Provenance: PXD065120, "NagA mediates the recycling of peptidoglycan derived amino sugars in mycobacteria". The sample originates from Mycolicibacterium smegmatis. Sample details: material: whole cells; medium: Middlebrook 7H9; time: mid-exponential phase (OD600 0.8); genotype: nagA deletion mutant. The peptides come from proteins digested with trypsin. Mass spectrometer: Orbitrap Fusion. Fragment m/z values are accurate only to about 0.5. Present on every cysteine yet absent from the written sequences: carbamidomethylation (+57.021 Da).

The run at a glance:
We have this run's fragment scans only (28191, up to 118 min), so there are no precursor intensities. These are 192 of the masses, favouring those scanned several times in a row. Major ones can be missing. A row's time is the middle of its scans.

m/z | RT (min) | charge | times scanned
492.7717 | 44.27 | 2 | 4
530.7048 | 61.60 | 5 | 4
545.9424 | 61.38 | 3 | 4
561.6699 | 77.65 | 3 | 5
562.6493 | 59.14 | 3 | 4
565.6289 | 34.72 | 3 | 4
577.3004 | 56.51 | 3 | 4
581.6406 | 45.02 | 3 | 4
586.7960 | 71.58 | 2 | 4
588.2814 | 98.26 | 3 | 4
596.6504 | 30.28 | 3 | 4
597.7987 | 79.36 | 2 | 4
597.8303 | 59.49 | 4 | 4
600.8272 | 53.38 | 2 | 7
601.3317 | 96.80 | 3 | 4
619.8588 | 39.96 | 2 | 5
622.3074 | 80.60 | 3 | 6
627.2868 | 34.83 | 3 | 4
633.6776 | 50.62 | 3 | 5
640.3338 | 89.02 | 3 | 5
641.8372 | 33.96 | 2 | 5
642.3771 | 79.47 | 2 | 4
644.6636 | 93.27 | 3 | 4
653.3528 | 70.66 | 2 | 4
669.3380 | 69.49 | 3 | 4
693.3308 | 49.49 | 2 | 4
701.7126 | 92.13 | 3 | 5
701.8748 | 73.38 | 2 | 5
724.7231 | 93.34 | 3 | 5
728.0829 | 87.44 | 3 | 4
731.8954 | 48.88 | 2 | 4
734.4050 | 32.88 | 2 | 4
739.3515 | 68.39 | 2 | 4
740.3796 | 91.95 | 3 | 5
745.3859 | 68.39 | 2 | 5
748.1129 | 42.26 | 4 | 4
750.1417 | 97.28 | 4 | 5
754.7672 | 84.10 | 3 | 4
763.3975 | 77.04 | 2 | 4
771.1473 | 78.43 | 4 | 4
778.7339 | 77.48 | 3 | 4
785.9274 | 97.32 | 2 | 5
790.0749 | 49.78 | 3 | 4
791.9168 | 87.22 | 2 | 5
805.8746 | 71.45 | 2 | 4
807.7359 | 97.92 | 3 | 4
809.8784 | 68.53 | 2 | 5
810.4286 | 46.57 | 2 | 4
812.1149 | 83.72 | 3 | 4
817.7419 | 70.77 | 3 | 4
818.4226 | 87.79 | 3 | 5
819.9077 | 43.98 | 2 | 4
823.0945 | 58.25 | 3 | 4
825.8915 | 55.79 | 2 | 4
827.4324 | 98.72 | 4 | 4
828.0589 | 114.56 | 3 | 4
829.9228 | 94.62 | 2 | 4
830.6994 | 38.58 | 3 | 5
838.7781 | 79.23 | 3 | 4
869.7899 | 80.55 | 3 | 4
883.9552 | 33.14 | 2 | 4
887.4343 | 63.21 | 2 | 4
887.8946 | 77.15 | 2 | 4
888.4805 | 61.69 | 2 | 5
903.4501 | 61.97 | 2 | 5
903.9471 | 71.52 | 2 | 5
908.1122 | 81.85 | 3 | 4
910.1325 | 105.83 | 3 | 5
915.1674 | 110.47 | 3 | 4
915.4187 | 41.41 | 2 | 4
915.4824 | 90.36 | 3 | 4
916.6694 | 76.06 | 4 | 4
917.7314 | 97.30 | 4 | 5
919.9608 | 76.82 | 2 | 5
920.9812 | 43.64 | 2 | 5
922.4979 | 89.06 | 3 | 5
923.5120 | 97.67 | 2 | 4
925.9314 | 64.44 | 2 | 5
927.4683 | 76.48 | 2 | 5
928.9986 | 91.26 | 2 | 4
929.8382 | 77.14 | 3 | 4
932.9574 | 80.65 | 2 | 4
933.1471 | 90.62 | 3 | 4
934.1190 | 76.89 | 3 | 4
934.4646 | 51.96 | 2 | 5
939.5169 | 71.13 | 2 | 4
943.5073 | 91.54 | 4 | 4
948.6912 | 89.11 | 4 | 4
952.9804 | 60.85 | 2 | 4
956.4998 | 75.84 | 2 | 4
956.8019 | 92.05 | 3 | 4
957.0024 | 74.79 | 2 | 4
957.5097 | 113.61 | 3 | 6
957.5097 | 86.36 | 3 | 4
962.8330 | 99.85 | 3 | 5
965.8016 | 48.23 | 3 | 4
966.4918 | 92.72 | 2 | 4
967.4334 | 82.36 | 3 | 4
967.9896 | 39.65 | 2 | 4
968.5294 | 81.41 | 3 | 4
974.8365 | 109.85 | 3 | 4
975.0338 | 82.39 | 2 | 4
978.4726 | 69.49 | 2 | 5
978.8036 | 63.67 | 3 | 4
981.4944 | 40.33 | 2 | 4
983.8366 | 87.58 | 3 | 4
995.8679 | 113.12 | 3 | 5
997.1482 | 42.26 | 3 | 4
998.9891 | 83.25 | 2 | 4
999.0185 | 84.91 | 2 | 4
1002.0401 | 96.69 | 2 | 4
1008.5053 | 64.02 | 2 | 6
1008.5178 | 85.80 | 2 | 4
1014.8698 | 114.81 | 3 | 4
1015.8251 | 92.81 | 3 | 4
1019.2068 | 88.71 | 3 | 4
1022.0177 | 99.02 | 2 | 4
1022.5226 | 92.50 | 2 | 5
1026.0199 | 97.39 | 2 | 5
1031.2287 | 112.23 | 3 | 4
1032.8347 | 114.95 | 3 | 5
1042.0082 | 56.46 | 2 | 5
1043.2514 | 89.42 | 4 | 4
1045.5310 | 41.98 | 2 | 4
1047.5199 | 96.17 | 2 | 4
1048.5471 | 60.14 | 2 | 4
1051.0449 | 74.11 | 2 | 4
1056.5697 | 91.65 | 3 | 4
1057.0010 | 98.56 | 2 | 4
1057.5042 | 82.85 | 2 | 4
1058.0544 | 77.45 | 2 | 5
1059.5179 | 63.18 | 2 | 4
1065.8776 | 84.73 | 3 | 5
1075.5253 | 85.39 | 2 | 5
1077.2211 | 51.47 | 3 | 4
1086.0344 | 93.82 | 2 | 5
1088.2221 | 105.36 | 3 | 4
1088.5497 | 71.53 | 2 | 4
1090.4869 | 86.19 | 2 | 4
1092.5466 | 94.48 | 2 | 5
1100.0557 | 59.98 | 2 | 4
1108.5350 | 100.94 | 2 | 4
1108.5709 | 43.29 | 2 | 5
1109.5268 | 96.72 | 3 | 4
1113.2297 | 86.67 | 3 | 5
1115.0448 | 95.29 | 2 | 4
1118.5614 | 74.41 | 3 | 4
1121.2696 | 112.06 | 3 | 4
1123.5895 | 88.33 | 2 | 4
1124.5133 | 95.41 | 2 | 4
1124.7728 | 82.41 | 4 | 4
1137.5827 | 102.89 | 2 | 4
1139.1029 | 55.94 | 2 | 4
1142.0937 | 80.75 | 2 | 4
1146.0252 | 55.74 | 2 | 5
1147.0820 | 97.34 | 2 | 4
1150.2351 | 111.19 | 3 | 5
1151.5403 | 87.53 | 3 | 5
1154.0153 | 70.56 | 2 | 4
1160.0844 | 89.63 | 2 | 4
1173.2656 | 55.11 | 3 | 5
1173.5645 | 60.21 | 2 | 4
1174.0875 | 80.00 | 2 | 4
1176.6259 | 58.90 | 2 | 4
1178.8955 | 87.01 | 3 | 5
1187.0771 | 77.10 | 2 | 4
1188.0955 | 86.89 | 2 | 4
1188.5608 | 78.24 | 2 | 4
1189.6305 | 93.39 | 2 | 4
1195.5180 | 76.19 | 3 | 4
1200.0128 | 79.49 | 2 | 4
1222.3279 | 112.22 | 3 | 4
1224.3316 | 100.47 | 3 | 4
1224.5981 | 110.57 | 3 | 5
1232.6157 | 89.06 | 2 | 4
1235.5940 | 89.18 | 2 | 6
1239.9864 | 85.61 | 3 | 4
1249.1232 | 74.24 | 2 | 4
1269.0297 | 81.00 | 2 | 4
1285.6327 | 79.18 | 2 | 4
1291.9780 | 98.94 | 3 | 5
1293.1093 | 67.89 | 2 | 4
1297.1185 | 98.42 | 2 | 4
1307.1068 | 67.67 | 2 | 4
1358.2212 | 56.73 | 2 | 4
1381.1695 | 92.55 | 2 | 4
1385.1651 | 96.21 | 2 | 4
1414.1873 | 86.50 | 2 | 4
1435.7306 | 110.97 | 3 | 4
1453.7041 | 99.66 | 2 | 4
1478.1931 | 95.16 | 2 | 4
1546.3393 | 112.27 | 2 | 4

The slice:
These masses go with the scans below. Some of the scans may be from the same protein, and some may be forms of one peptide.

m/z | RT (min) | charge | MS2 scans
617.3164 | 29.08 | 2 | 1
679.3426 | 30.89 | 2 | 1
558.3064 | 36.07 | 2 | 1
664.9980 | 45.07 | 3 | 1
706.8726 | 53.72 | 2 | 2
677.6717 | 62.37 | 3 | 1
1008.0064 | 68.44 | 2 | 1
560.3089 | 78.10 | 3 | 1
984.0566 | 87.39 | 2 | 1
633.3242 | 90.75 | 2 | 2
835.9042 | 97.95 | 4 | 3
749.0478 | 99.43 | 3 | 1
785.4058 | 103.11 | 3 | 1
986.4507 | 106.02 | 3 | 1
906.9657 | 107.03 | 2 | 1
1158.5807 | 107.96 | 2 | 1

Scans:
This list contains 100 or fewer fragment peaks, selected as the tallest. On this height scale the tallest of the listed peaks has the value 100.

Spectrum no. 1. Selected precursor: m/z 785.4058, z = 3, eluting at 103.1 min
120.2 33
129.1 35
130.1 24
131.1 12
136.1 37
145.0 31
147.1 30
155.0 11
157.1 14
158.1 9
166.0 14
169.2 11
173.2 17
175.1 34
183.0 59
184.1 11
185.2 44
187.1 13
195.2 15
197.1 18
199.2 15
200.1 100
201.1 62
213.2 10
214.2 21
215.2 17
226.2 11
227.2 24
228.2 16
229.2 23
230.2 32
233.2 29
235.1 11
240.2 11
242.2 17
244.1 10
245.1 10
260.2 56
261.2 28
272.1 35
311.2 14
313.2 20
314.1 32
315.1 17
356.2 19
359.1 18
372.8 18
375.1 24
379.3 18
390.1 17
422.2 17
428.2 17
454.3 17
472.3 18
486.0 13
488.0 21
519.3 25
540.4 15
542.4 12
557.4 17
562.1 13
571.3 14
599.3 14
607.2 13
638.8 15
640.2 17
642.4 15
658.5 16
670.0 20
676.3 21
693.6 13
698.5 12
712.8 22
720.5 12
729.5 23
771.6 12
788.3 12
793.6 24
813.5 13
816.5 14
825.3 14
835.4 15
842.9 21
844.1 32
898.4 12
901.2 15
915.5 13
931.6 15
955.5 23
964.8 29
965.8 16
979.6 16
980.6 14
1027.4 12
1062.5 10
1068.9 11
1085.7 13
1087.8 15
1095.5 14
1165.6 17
Assignment: AQLSAAEPYEEWLHAGLLDLK, 0.99
Marked peaks: y1-H2O at 129.1; Y immonium at 136.1; y1 at 147.1; b2-NH3 at 183.0; b2 at 200.1; y2-H2O at 242.2; y2 at 260.2; b3 at 313.2; y3 at 375.1; y6 at 658.5; y7 at 729.5; b14^2 at 813.5; b9 at 931.6; y9 at 979.6; y10 at 1165.6

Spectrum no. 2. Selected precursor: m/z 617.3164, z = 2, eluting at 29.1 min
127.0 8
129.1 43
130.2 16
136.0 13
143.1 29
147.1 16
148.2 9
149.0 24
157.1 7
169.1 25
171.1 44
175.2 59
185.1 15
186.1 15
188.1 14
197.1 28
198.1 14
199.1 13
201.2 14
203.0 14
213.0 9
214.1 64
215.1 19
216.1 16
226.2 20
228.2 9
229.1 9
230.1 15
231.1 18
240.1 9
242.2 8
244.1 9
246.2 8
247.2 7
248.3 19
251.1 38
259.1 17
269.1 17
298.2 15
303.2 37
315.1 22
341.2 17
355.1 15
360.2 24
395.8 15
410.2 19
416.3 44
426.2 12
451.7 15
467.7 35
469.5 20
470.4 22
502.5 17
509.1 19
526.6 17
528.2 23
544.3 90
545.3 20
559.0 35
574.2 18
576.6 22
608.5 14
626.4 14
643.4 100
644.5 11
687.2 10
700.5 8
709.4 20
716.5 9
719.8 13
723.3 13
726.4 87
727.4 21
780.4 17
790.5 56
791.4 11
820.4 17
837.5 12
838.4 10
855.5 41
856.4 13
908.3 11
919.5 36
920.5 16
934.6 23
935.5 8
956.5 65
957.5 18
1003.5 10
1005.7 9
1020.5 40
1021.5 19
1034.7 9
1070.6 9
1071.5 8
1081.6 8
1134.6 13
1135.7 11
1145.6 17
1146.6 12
Assignment: VNTEM(+15.99)VQLQR, 0.99
Marked peaks: y1-H2O at 157.1; y1 at 175.2; b2-NH3 at 197.1; b2 at 214.1; b3-NH3 at 298.2; y2 at 303.2; b3 at 315.1; y6^2 at 395.8; y3 at 416.3; b4-H2O at 426.2; y4 at 544.3; y4 iso1 at 545.3; p-H2O^2 at 608.5; y5-NH3 at 626.4; y5 at 643.4; y5 iso1 at 644.5; y6 at 790.5; y6 iso1 at 791.4; y7 at 919.5; y7 iso1 at 920.5; y8-NH3 at 1003.5; y8 at 1020.5; y8 iso1 at 1021.5; y9 at 1134.6; y9 iso1 at 1135.7

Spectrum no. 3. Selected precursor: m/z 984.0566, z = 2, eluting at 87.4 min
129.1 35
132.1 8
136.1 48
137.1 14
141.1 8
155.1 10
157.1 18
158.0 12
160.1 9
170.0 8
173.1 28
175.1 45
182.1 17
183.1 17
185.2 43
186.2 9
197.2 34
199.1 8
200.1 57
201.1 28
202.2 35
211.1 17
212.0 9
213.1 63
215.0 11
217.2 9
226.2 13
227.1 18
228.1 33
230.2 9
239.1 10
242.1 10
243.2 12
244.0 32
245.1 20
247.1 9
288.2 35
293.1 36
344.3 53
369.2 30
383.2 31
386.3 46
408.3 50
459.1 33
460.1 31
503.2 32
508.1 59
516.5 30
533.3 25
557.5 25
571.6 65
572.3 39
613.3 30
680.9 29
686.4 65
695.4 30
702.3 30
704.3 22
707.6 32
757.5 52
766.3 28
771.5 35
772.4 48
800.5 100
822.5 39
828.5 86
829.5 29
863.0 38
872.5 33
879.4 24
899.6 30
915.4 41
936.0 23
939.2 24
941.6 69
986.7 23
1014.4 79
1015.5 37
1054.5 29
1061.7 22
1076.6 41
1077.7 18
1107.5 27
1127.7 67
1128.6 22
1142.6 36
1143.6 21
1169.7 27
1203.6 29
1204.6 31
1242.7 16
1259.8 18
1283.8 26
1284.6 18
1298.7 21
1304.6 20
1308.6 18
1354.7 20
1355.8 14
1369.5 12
Assignment: VILASEAGVLDVPSGEIVAK, 0.90
Marked peaks: y1-H2O at 129.1; a2 at 185.2; y2-H2O at 200.1; b2 at 213.1; y10^2 at 508.1; b6 at 613.3; y8 at 800.5; b9-H2O at 822.5; y9 at 899.6; y10 at 1014.4; y10 iso1 at 1015.5; y11 at 1127.7; y11 iso1 at 1128.6; y13 at 1283.8; y13 iso1 at 1284.6; y14 at 1354.7; y14 iso1 at 1355.8

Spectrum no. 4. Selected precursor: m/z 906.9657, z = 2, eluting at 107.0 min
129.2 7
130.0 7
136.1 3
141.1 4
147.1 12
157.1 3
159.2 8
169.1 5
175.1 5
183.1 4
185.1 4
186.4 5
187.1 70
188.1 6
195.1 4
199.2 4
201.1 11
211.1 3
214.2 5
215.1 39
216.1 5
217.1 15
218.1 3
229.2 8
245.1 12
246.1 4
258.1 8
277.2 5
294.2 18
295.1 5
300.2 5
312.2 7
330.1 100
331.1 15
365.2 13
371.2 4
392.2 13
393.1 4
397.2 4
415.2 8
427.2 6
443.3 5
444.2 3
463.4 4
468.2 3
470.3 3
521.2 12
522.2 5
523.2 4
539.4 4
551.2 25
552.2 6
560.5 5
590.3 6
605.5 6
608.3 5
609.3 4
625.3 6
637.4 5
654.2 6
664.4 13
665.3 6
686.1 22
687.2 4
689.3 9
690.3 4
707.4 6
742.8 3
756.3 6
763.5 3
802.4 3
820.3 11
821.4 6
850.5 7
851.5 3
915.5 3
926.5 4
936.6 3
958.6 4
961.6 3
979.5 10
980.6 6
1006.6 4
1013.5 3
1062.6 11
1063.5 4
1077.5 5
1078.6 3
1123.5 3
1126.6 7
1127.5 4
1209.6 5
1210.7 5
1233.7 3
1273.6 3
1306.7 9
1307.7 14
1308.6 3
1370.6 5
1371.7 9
Assignment: TLDLPFM(+15.99)ESVIWAFK, 0.99
Marked peaks: y1-H2O at 129.2; y1 at 147.1; W immonium at 159.2; a2 at 187.1; b2 at 215.1; y2-NH3 at 277.2; y2 at 294.2; b3-H2O at 312.2; b3 at 330.1; y3 at 365.2; a4 at 415.2; b4 at 443.3; y4 at 551.2; y4 iso1 at 552.2; y5 at 664.4; y5 iso1 at 665.3; y11^2 at 686.1; y6 at 763.5; y7 at 850.5; y7 iso1 at 851.5; y8-H2O at 961.6; y8 at 979.5; y8 iso1 at 980.6; y9 at 1126.6; y9 iso1 at 1127.5; y10 at 1273.6; y11 at 1370.6

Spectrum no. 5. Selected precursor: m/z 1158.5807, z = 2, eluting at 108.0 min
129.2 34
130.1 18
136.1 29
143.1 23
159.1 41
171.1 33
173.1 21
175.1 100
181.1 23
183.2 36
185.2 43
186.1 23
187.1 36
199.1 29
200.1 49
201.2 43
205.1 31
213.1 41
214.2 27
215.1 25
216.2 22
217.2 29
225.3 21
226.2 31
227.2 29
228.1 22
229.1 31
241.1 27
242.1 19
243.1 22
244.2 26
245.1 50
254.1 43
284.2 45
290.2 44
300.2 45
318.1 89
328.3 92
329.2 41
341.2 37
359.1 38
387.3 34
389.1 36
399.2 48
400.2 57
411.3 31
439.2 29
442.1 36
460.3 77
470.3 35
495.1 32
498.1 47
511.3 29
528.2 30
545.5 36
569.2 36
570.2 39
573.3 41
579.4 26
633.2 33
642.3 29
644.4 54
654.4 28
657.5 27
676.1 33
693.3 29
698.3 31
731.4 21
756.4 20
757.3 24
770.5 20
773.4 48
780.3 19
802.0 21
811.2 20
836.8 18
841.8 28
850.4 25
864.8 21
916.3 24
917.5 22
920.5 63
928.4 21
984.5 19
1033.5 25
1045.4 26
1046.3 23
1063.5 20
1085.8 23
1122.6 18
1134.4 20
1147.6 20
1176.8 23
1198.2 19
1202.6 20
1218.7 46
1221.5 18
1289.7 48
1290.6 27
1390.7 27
Assignment: M(+15.99)GISTVASYTAAQVFEAIGLDR, 0.99
Marked peaks: Y immonium at 136.1; y1 at 175.1; b2-H2O at 187.1; b2 at 205.1; y2 or a3 at 290.2; b3-H2O at 300.2; b3 at 318.1; b4-H2O at 387.3; y4 at 460.3; y5 at 573.3; y6 at 644.4; y7-NH3 at 756.4; y7 at 773.4; y8 at 920.5; y10 at 1147.6; y11 at 1218.7; y12 at 1289.7; y12 iso1 at 1290.6; y13 at 1390.7

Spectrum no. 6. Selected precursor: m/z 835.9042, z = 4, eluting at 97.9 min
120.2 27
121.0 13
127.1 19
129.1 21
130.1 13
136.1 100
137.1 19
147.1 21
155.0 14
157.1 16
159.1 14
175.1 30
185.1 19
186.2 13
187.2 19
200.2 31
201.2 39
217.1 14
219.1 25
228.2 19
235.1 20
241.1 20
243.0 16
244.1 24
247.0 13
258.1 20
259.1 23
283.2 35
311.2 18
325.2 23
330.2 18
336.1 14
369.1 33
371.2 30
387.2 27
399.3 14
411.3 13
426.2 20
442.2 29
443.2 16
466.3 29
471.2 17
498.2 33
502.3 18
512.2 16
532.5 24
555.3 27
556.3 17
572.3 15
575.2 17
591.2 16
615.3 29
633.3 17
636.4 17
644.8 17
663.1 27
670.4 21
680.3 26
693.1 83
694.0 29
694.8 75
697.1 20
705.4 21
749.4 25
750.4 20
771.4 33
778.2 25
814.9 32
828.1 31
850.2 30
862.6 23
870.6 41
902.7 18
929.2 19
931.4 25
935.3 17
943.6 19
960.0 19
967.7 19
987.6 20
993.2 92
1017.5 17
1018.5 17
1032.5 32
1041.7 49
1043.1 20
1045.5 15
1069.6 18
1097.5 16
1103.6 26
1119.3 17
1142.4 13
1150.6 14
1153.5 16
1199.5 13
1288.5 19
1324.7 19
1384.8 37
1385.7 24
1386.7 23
Assignment: EGAEEYVFYDGPPFANGLPHYGHLLTGYVK, 0.99
Marked peaks: F immonium at 120.2; y1-H2O at 129.1; Y immonium at 136.1; y1 at 147.1; a2 at 159.1; b2 at 187.2; y2-H2O at 228.2; b3 at 258.1; b4-H2O at 369.1; b4 at 387.2; y4 at 466.3; b5-H2O at 498.2; y6 at 680.3; y12^2 at 693.1; y19^3 at 694.8; b7 or y14^2 at 778.2; b15-H2O^2 at 828.1; b23^3 at 850.2; y16^2 at 870.6; y9 at 987.6; y20^2 at 1069.6; y10 at 1150.6; y12 at 1384.8; y12 iso1 at 1385.7

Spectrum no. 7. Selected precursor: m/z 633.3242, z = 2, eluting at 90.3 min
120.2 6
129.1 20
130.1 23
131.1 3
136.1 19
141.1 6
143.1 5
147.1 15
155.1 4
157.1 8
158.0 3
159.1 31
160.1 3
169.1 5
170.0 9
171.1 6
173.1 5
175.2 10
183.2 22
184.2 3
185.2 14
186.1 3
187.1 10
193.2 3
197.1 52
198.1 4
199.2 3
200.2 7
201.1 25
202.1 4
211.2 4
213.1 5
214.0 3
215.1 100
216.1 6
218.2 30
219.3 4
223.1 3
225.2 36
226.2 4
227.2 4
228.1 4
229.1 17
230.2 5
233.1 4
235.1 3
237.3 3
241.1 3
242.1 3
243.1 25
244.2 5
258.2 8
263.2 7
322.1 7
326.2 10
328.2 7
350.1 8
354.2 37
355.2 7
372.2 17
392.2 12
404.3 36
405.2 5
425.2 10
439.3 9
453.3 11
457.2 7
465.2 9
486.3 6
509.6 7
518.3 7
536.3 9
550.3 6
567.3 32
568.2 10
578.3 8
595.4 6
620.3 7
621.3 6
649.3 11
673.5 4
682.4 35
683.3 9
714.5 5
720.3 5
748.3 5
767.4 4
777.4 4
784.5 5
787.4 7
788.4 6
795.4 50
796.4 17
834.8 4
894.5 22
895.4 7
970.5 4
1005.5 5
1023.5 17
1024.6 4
Assignment: ELEVLDYWAK, 0.99
Marked peaks: y1-H2O at 129.1; y1-NH3 at 130.1; Y immonium at 136.1; y1 at 147.1; W immonium at 159.1; y2-H2O at 200.2; y2-NH3 at 201.1; a2 at 215.1; y2 at 218.2; b2-H2O at 225.2; b2 at 243.1; b3-H2O at 354.2; b3-H2O iso1 at 355.2; b3 at 372.2; y3 at 404.3; y3 iso1 at 405.2; b4-H2O at 453.3; y4-NH3 at 550.3; y4 at 567.3; y4 iso1 at 568.2; y5 at 682.4; y5 iso1 at 683.3; y6-H2O at 777.4; y6 at 795.4; y6 iso1 at 796.4; y7 at 894.5; y7 iso1 at 895.4; y8-H2O at 1005.5; y8 at 1023.5; y8 iso1 at 1024.6

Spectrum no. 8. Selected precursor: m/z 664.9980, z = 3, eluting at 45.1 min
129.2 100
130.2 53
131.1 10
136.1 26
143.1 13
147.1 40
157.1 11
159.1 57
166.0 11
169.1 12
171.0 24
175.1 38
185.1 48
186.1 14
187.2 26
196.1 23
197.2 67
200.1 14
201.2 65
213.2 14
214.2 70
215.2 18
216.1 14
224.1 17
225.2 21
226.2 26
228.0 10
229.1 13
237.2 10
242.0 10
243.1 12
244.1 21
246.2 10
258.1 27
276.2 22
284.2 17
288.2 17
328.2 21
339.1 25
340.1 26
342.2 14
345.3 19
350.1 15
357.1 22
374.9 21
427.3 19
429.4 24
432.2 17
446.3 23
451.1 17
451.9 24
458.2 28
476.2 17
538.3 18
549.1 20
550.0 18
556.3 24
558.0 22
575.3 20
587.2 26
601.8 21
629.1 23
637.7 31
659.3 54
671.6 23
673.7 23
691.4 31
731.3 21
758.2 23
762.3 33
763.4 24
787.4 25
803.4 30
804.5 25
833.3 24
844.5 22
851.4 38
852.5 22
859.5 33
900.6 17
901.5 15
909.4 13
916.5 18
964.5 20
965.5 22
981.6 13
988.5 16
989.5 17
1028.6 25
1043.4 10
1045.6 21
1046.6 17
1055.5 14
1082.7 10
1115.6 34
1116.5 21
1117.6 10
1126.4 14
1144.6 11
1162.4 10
Assignment: QLDITDKSQIEEM(+15.99)GIEK, 0.99
Marked peaks: y1-H2O at 129.2; y1 at 147.1; a2 at 214.2; b2-H2O or y4^2 at 224.1; b2 at 242.0; y2-H2O at 258.1; y2 at 276.2; b3-H2O at 339.1; b3-NH3 at 340.1; b3 at 357.1; y4 at 446.3; y5-H2O at 575.3; p-H2O^3 at 659.3; y13^2 at 762.3; y7-H2O at 833.3; y7 at 851.4; y7 iso1 at 852.5; b15^2 at 859.5; y8 at 964.5

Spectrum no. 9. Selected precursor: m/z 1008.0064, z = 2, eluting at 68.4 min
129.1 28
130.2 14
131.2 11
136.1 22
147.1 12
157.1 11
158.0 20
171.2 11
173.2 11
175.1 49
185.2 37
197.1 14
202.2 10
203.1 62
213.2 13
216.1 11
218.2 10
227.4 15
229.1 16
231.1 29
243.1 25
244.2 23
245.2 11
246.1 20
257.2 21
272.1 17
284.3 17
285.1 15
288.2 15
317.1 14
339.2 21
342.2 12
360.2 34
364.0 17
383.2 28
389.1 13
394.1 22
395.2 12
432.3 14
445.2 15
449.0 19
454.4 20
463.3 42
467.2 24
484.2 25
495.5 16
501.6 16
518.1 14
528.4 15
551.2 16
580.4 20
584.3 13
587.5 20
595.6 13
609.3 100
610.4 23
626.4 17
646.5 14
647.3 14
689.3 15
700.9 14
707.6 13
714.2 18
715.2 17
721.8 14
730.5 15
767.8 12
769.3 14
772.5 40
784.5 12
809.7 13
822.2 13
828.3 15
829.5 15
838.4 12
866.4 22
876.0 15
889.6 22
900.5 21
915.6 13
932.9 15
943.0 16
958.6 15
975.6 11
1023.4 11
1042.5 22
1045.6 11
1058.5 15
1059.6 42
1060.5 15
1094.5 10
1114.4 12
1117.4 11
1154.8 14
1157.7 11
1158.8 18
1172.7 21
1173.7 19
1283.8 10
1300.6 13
Assignment: MVELNQQITWYPEHVK, 0.99
Marked peaks: y1-H2O at 129.1; Y immonium at 136.1; y1 at 147.1; a2 at 203.1; b2-H2O at 213.2; b2 at 231.1; y2 at 246.1; b3-H2O at 342.2; b3 at 360.2; y3 at 383.2; a4 at 445.2; y5 at 609.3; y5 iso1 at 610.4; y6 at 772.5; y7 at 958.6; y8-NH3 at 1042.5; y8 at 1059.6; y8 iso1 at 1060.5; y9 at 1172.7; y9 iso1 at 1173.7; y10 at 1300.6

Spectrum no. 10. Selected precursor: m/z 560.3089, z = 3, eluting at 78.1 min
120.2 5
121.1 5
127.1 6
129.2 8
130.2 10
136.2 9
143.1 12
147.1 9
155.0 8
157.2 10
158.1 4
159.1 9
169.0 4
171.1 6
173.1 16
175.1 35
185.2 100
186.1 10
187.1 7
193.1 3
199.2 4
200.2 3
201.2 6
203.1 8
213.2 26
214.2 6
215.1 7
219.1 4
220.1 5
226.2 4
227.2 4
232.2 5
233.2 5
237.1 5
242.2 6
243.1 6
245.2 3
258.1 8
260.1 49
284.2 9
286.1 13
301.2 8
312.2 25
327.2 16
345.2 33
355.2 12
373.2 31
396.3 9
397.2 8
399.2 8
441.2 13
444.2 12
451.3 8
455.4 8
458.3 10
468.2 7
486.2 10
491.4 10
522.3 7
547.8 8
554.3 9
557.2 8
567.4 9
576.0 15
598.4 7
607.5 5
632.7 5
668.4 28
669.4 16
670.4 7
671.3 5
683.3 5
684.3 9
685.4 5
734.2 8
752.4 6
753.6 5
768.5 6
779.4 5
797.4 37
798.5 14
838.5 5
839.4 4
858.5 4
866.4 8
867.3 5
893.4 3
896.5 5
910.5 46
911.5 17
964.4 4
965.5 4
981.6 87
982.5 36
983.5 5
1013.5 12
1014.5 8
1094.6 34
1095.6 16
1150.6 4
Assignment: IVSDGLIALENLEHR, 0.99
Marked peaks: y1-H2O at 157.2; y1 at 175.1; a2 at 185.2; b2 at 213.2; y2 at 312.2; y6^2 at 399.2; y3 at 441.2; a5 at 444.2; y8^2 at 491.4; y9^2 at 547.8; y4 at 554.3; b6-H2O at 567.4; y5 at 668.4; y5 iso1 at 669.4; b13^2 at 684.3; y6-H2O at 779.4; y6 at 797.4; y6 iso1 at 798.5; y7 at 910.5; y7 iso1 at 911.5; y8 at 981.6; y8 iso1 at 982.5; y9 at 1094.6; y9 iso1 at 1095.6

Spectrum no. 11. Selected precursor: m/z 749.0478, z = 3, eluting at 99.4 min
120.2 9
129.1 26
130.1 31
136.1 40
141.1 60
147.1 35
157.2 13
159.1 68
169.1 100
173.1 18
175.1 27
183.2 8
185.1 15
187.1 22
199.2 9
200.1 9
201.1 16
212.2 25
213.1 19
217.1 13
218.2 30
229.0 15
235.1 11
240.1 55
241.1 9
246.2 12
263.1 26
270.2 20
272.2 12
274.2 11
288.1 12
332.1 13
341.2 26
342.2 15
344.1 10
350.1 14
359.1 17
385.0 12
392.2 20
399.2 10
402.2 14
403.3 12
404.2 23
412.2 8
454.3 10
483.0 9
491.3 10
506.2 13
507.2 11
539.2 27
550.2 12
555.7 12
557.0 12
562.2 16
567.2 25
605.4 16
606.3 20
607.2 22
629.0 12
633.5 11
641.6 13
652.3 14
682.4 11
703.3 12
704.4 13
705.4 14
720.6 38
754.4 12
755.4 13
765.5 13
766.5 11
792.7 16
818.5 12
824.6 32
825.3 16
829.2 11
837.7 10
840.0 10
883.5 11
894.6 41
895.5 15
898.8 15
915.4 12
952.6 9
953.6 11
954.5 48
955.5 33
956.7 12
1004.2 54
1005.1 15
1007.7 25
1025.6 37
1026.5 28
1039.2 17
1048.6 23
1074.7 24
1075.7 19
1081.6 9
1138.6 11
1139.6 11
Compared with scan 7, this peptide measures about 979.49 Da heavier. The peaks in common include that scan's y1, y2, y3, y4, y5 and y7.
Assignment: PAAPNFPERELEVLDYWAK, 0.99
Marked peaks: F immonium at 120.2; y1-H2O at 129.1; y1-NH3 at 130.1; Y immonium at 136.1; a2 at 141.1; y1 at 147.1; W immonium at 159.1; b2 at 169.1; y2-NH3 at 201.1; y2 at 218.2; b3 at 240.1; y3 at 404.2; y4 at 567.2; y10^2 at 633.5; y5 at 682.4; y13^2 at 824.6; b15^2 at 840.0; y7 at 894.6; y7 iso1 at 895.5; y17^2 at 1039.2; y18^2 at 1074.7

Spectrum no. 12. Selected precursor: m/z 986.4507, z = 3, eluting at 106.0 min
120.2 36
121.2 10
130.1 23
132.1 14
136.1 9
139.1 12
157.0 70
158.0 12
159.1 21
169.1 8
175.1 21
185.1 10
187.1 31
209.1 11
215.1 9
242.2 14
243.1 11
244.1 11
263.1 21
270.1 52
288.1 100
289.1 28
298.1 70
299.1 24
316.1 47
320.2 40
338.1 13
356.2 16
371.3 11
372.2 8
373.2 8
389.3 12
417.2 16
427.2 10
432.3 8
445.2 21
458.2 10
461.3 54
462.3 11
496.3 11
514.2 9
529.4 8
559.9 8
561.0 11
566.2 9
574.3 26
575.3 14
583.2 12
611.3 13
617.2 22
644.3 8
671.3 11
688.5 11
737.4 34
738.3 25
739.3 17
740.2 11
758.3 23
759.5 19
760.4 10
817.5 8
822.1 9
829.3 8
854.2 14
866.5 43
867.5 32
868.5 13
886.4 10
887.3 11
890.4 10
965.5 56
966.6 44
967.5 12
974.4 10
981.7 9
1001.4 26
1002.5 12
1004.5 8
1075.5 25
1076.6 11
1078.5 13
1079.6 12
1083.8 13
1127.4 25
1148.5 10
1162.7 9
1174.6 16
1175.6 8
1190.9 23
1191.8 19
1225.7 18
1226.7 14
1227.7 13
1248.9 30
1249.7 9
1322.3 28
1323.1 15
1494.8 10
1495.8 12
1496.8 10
Assignment: EWFDGASGEEAHFPGDFIVEYIGQTR, 0.90
Marked peaks: F immonium at 120.2; Y immonium at 136.1; y1-H2O at 157.0; W immonium at 159.1; y1 at 175.1; a2 at 288.1; b2-H2O at 298.1; b2 at 316.1; b3-H2O at 445.2; y4 at 461.3; y4 iso1 at 462.3; y5 at 574.3; y6 at 737.4; y7 at 866.5; y8 at 965.5; y8 iso1 at 966.6; y9 at 1078.5; y22^2 at 1190.9; y10 at 1225.7; y10 iso1 at 1226.7; y13 at 1494.8

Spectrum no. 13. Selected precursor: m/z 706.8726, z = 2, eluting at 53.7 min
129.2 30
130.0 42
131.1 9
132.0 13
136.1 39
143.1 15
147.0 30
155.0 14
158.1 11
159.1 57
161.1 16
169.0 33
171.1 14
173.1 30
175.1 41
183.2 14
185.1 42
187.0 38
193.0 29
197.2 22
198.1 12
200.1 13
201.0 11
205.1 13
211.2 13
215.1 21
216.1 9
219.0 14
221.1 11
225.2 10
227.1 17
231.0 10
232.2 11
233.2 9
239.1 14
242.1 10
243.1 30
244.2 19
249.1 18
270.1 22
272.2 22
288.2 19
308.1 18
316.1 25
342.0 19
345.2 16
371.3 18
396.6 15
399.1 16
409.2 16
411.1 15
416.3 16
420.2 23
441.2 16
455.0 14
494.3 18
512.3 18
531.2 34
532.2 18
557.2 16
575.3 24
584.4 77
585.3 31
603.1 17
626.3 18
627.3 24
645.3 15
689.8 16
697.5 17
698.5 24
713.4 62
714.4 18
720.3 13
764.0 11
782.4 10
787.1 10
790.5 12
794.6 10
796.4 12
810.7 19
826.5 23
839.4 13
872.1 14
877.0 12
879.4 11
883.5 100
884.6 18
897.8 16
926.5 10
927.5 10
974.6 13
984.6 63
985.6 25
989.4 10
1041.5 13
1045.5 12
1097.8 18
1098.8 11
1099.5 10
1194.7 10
Assignment: EGELTGIEPAAAVR, 0.99
Marked peaks: y1-NH3 at 158.1; a2 at 159.1; b2-H2O at 169.0; y1 at 175.1; b2 at 187.0; a3 at 288.2; b3 at 316.1; y3 at 345.2; b4-H2O at 411.1; y4 at 416.3; b5-H2O at 512.3; y6 at 584.4; y6 iso1 at 585.3; y7 at 713.4; y7 iso1 at 714.4; y8 at 826.5; y9 at 883.5; y9 iso1 at 884.6; b9 at 926.5; y10 at 984.6; y10 iso1 at 985.6

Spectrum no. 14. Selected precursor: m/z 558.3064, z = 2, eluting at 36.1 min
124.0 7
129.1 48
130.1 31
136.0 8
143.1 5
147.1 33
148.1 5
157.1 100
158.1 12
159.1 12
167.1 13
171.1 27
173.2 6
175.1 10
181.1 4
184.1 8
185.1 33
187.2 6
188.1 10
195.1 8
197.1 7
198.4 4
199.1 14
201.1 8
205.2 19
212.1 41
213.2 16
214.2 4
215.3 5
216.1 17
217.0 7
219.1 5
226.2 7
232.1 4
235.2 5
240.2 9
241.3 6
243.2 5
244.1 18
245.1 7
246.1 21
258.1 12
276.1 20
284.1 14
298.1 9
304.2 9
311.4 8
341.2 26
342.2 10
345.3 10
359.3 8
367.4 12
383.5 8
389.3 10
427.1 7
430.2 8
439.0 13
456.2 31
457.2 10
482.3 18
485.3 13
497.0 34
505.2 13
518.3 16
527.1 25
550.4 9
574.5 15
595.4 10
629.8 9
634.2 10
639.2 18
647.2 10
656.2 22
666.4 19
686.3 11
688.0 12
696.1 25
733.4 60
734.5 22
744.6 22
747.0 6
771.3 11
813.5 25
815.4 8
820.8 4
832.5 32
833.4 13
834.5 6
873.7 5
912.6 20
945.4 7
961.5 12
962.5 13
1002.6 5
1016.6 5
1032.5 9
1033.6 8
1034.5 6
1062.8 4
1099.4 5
Assignment: VALVVESGDAR, 0.90
Marked peaks: a2 at 143.1; y1-H2O at 157.1; b2 at 171.1; y1 at 175.1; y2 at 246.1; b3 at 284.1; y7^2 at 367.4; b5 at 482.3; y5 at 505.2; y6 at 634.2; y7 at 733.4; y7 iso1 at 734.5; y8-NH3 at 815.4; y8 at 832.5; y8 iso1 at 833.4; y9 at 945.4; y10 at 1016.6

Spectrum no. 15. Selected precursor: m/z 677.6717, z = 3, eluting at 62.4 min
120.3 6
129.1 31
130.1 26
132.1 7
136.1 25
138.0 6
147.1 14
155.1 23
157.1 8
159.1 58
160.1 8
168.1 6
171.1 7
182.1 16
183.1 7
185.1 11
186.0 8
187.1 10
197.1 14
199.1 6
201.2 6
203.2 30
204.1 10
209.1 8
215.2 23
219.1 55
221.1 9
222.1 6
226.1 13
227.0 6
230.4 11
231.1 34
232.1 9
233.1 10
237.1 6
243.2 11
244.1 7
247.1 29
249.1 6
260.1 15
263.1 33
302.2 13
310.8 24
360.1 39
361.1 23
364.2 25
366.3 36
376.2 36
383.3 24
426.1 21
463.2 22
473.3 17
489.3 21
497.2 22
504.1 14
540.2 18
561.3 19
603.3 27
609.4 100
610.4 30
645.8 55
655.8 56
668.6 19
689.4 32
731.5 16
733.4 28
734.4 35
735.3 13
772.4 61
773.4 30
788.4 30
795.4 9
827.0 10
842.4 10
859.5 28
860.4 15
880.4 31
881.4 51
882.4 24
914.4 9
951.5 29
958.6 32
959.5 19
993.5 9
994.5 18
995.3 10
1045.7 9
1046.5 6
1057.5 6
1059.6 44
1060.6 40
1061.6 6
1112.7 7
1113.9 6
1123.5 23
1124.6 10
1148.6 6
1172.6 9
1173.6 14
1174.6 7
Relative to scan 9, the neutral mass is about 16.00 Da heavier. Recurring here: scan 9's y1, y3, y5, y6, y7, y8 and y9. Moved by the same mass: scan 9's b2 to 247.1, b3 to 376.2.
Assignment: M(+15.99)VELNQQITWYPEHVK, 0.99
Marked peaks: y1-H2O at 129.1; Y immonium at 136.1; y1 at 147.1; W immonium at 159.1; a2 at 219.1; b2 at 247.1; b3 at 376.2; y3 at 383.3; b4 at 489.3; b5 at 603.3; y5 at 609.4; y5 iso1 at 610.4; b6 at 731.5; y6 at 772.4; y6 iso1 at 773.4; b7-NH3 at 842.4; b7 at 859.5; b7 iso1 at 860.4; y7 at 958.6; y7 iso1 at 959.5; y8 at 1059.6; y9 at 1172.6

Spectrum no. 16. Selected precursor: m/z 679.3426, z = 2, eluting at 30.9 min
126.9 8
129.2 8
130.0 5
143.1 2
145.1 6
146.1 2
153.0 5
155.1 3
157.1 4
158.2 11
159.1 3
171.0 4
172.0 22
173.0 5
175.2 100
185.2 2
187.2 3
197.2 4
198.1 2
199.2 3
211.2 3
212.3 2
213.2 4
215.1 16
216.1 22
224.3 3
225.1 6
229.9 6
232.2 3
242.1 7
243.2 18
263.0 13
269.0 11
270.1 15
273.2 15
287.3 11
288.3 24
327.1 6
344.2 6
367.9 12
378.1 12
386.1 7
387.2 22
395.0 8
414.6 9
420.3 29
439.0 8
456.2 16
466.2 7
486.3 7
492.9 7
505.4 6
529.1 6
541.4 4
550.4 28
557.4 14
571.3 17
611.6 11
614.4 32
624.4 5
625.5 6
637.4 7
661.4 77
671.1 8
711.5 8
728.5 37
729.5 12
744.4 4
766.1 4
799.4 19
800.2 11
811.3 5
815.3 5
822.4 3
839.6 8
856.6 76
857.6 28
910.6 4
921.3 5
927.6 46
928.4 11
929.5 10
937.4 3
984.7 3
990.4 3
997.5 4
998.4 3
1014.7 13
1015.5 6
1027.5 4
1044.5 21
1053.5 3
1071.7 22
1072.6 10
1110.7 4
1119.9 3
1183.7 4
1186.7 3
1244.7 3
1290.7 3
Assignment: NGDGSAGANGAVVLR, 0.99
Marked peaks: b2-NH3 at 155.1; y1-H2O at 157.1; y1-NH3 at 158.2; b2 at 172.0; y1 at 175.2; b3-H2O at 269.0; b3-NH3 at 270.1; b3 at 287.3; y2 at 288.3; b4-NH3 at 327.1; b4 at 344.2; y3 at 387.2; y4 at 486.3; y5 at 557.4; y6 at 614.4; y7-NH3 at 711.5; y7 at 728.5; y7 iso1 at 729.5; b9 at 744.4; y8 at 799.4; y8 iso1 at 800.2; y9-NH3 at 839.6; y9 at 856.6; y9 iso1 at 857.6; y10-NH3 at 910.6; y10 at 927.6; y10 iso1 at 928.4; y11-NH3 at 997.5; y11 at 1014.7; y11 iso1 at 1015.5; y12 at 1071.7; y12 iso1 at 1072.6; b14 at 1183.7; y13 at 1186.7

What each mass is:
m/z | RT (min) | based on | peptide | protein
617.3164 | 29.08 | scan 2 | VNTEM(+15.99)VQLQR | Ferredoxin-dependent glutamate synthase 1 (A0QXA1)
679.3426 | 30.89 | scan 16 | NGDGSAGANGAVVLR | ileS
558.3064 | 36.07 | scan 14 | VALVVESGDAR | Ferredoxin-dependent glutamate synthase 1 (A0QXA1)
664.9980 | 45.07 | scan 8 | QLDITDKSQIEEM(+15.99)GIEK | ileS
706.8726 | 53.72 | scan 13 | EGELTGIEPAAAVR | Ferredoxin-dependent glutamate synthase 1 (A0QXA1)
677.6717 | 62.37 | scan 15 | M(+15.99)VELNQQITWYPEHVK | ileS
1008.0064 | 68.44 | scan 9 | MVELNQQITWYPEHVK | ileS
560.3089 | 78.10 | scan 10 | IVSDGLIALENLEHR | Ferredoxin-dependent glutamate synthase 1 (A0QXA1)
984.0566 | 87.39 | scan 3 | VILASEAGVLDVPSGEIVAK | Ferredoxin-dependent glutamate synthase 1 (A0QXA1)
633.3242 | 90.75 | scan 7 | ELEVLDYWAK | ileS
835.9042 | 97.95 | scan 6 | EGAEEYVFYDGPPFANGLPHYGHLLTGYVK | ileS
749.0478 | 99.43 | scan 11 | PAAPNFPERELEVLDYWAK | ileS
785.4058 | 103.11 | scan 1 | AQLSAAEPYEEWLHAGLLDLK | Ferredoxin-dependent glutamate synthase 1 (A0QXA1)
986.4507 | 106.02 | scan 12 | EWFDGASGEEAHFPGDFIVEYIGQTR | ileS
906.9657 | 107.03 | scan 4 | TLDLPFM(+15.99)ESVIWAFK | ileS
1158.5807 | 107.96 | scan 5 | M(+15.99)GISTVASYTAAQVFEAIGLDR | Ferredoxin-dependent glutamate synthase 1 (A0QXA1)

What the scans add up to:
- Scans 1, 2, 3, 5, 10, 13 and 14: 7 peptides of Ferredoxin-dependent glutamate synthase 1 (MSMEG_3225, A0QXA1). These scans cover residues 38-52, 385-404, 430-450, 664-674, 705-718, 735-756 and 1435-1444 of its 1518 residues.
- Scans 4, 6, 7, 8, 9, 11, 12, 15 and 16: 8 peptides of Isoleucine--tRNA ligase (ileS, A0QX46). These scans cover residues 7-25, 37-66, 100-116, 151-165, 382-396, 433-448 and 558-583 of its 1040 residues.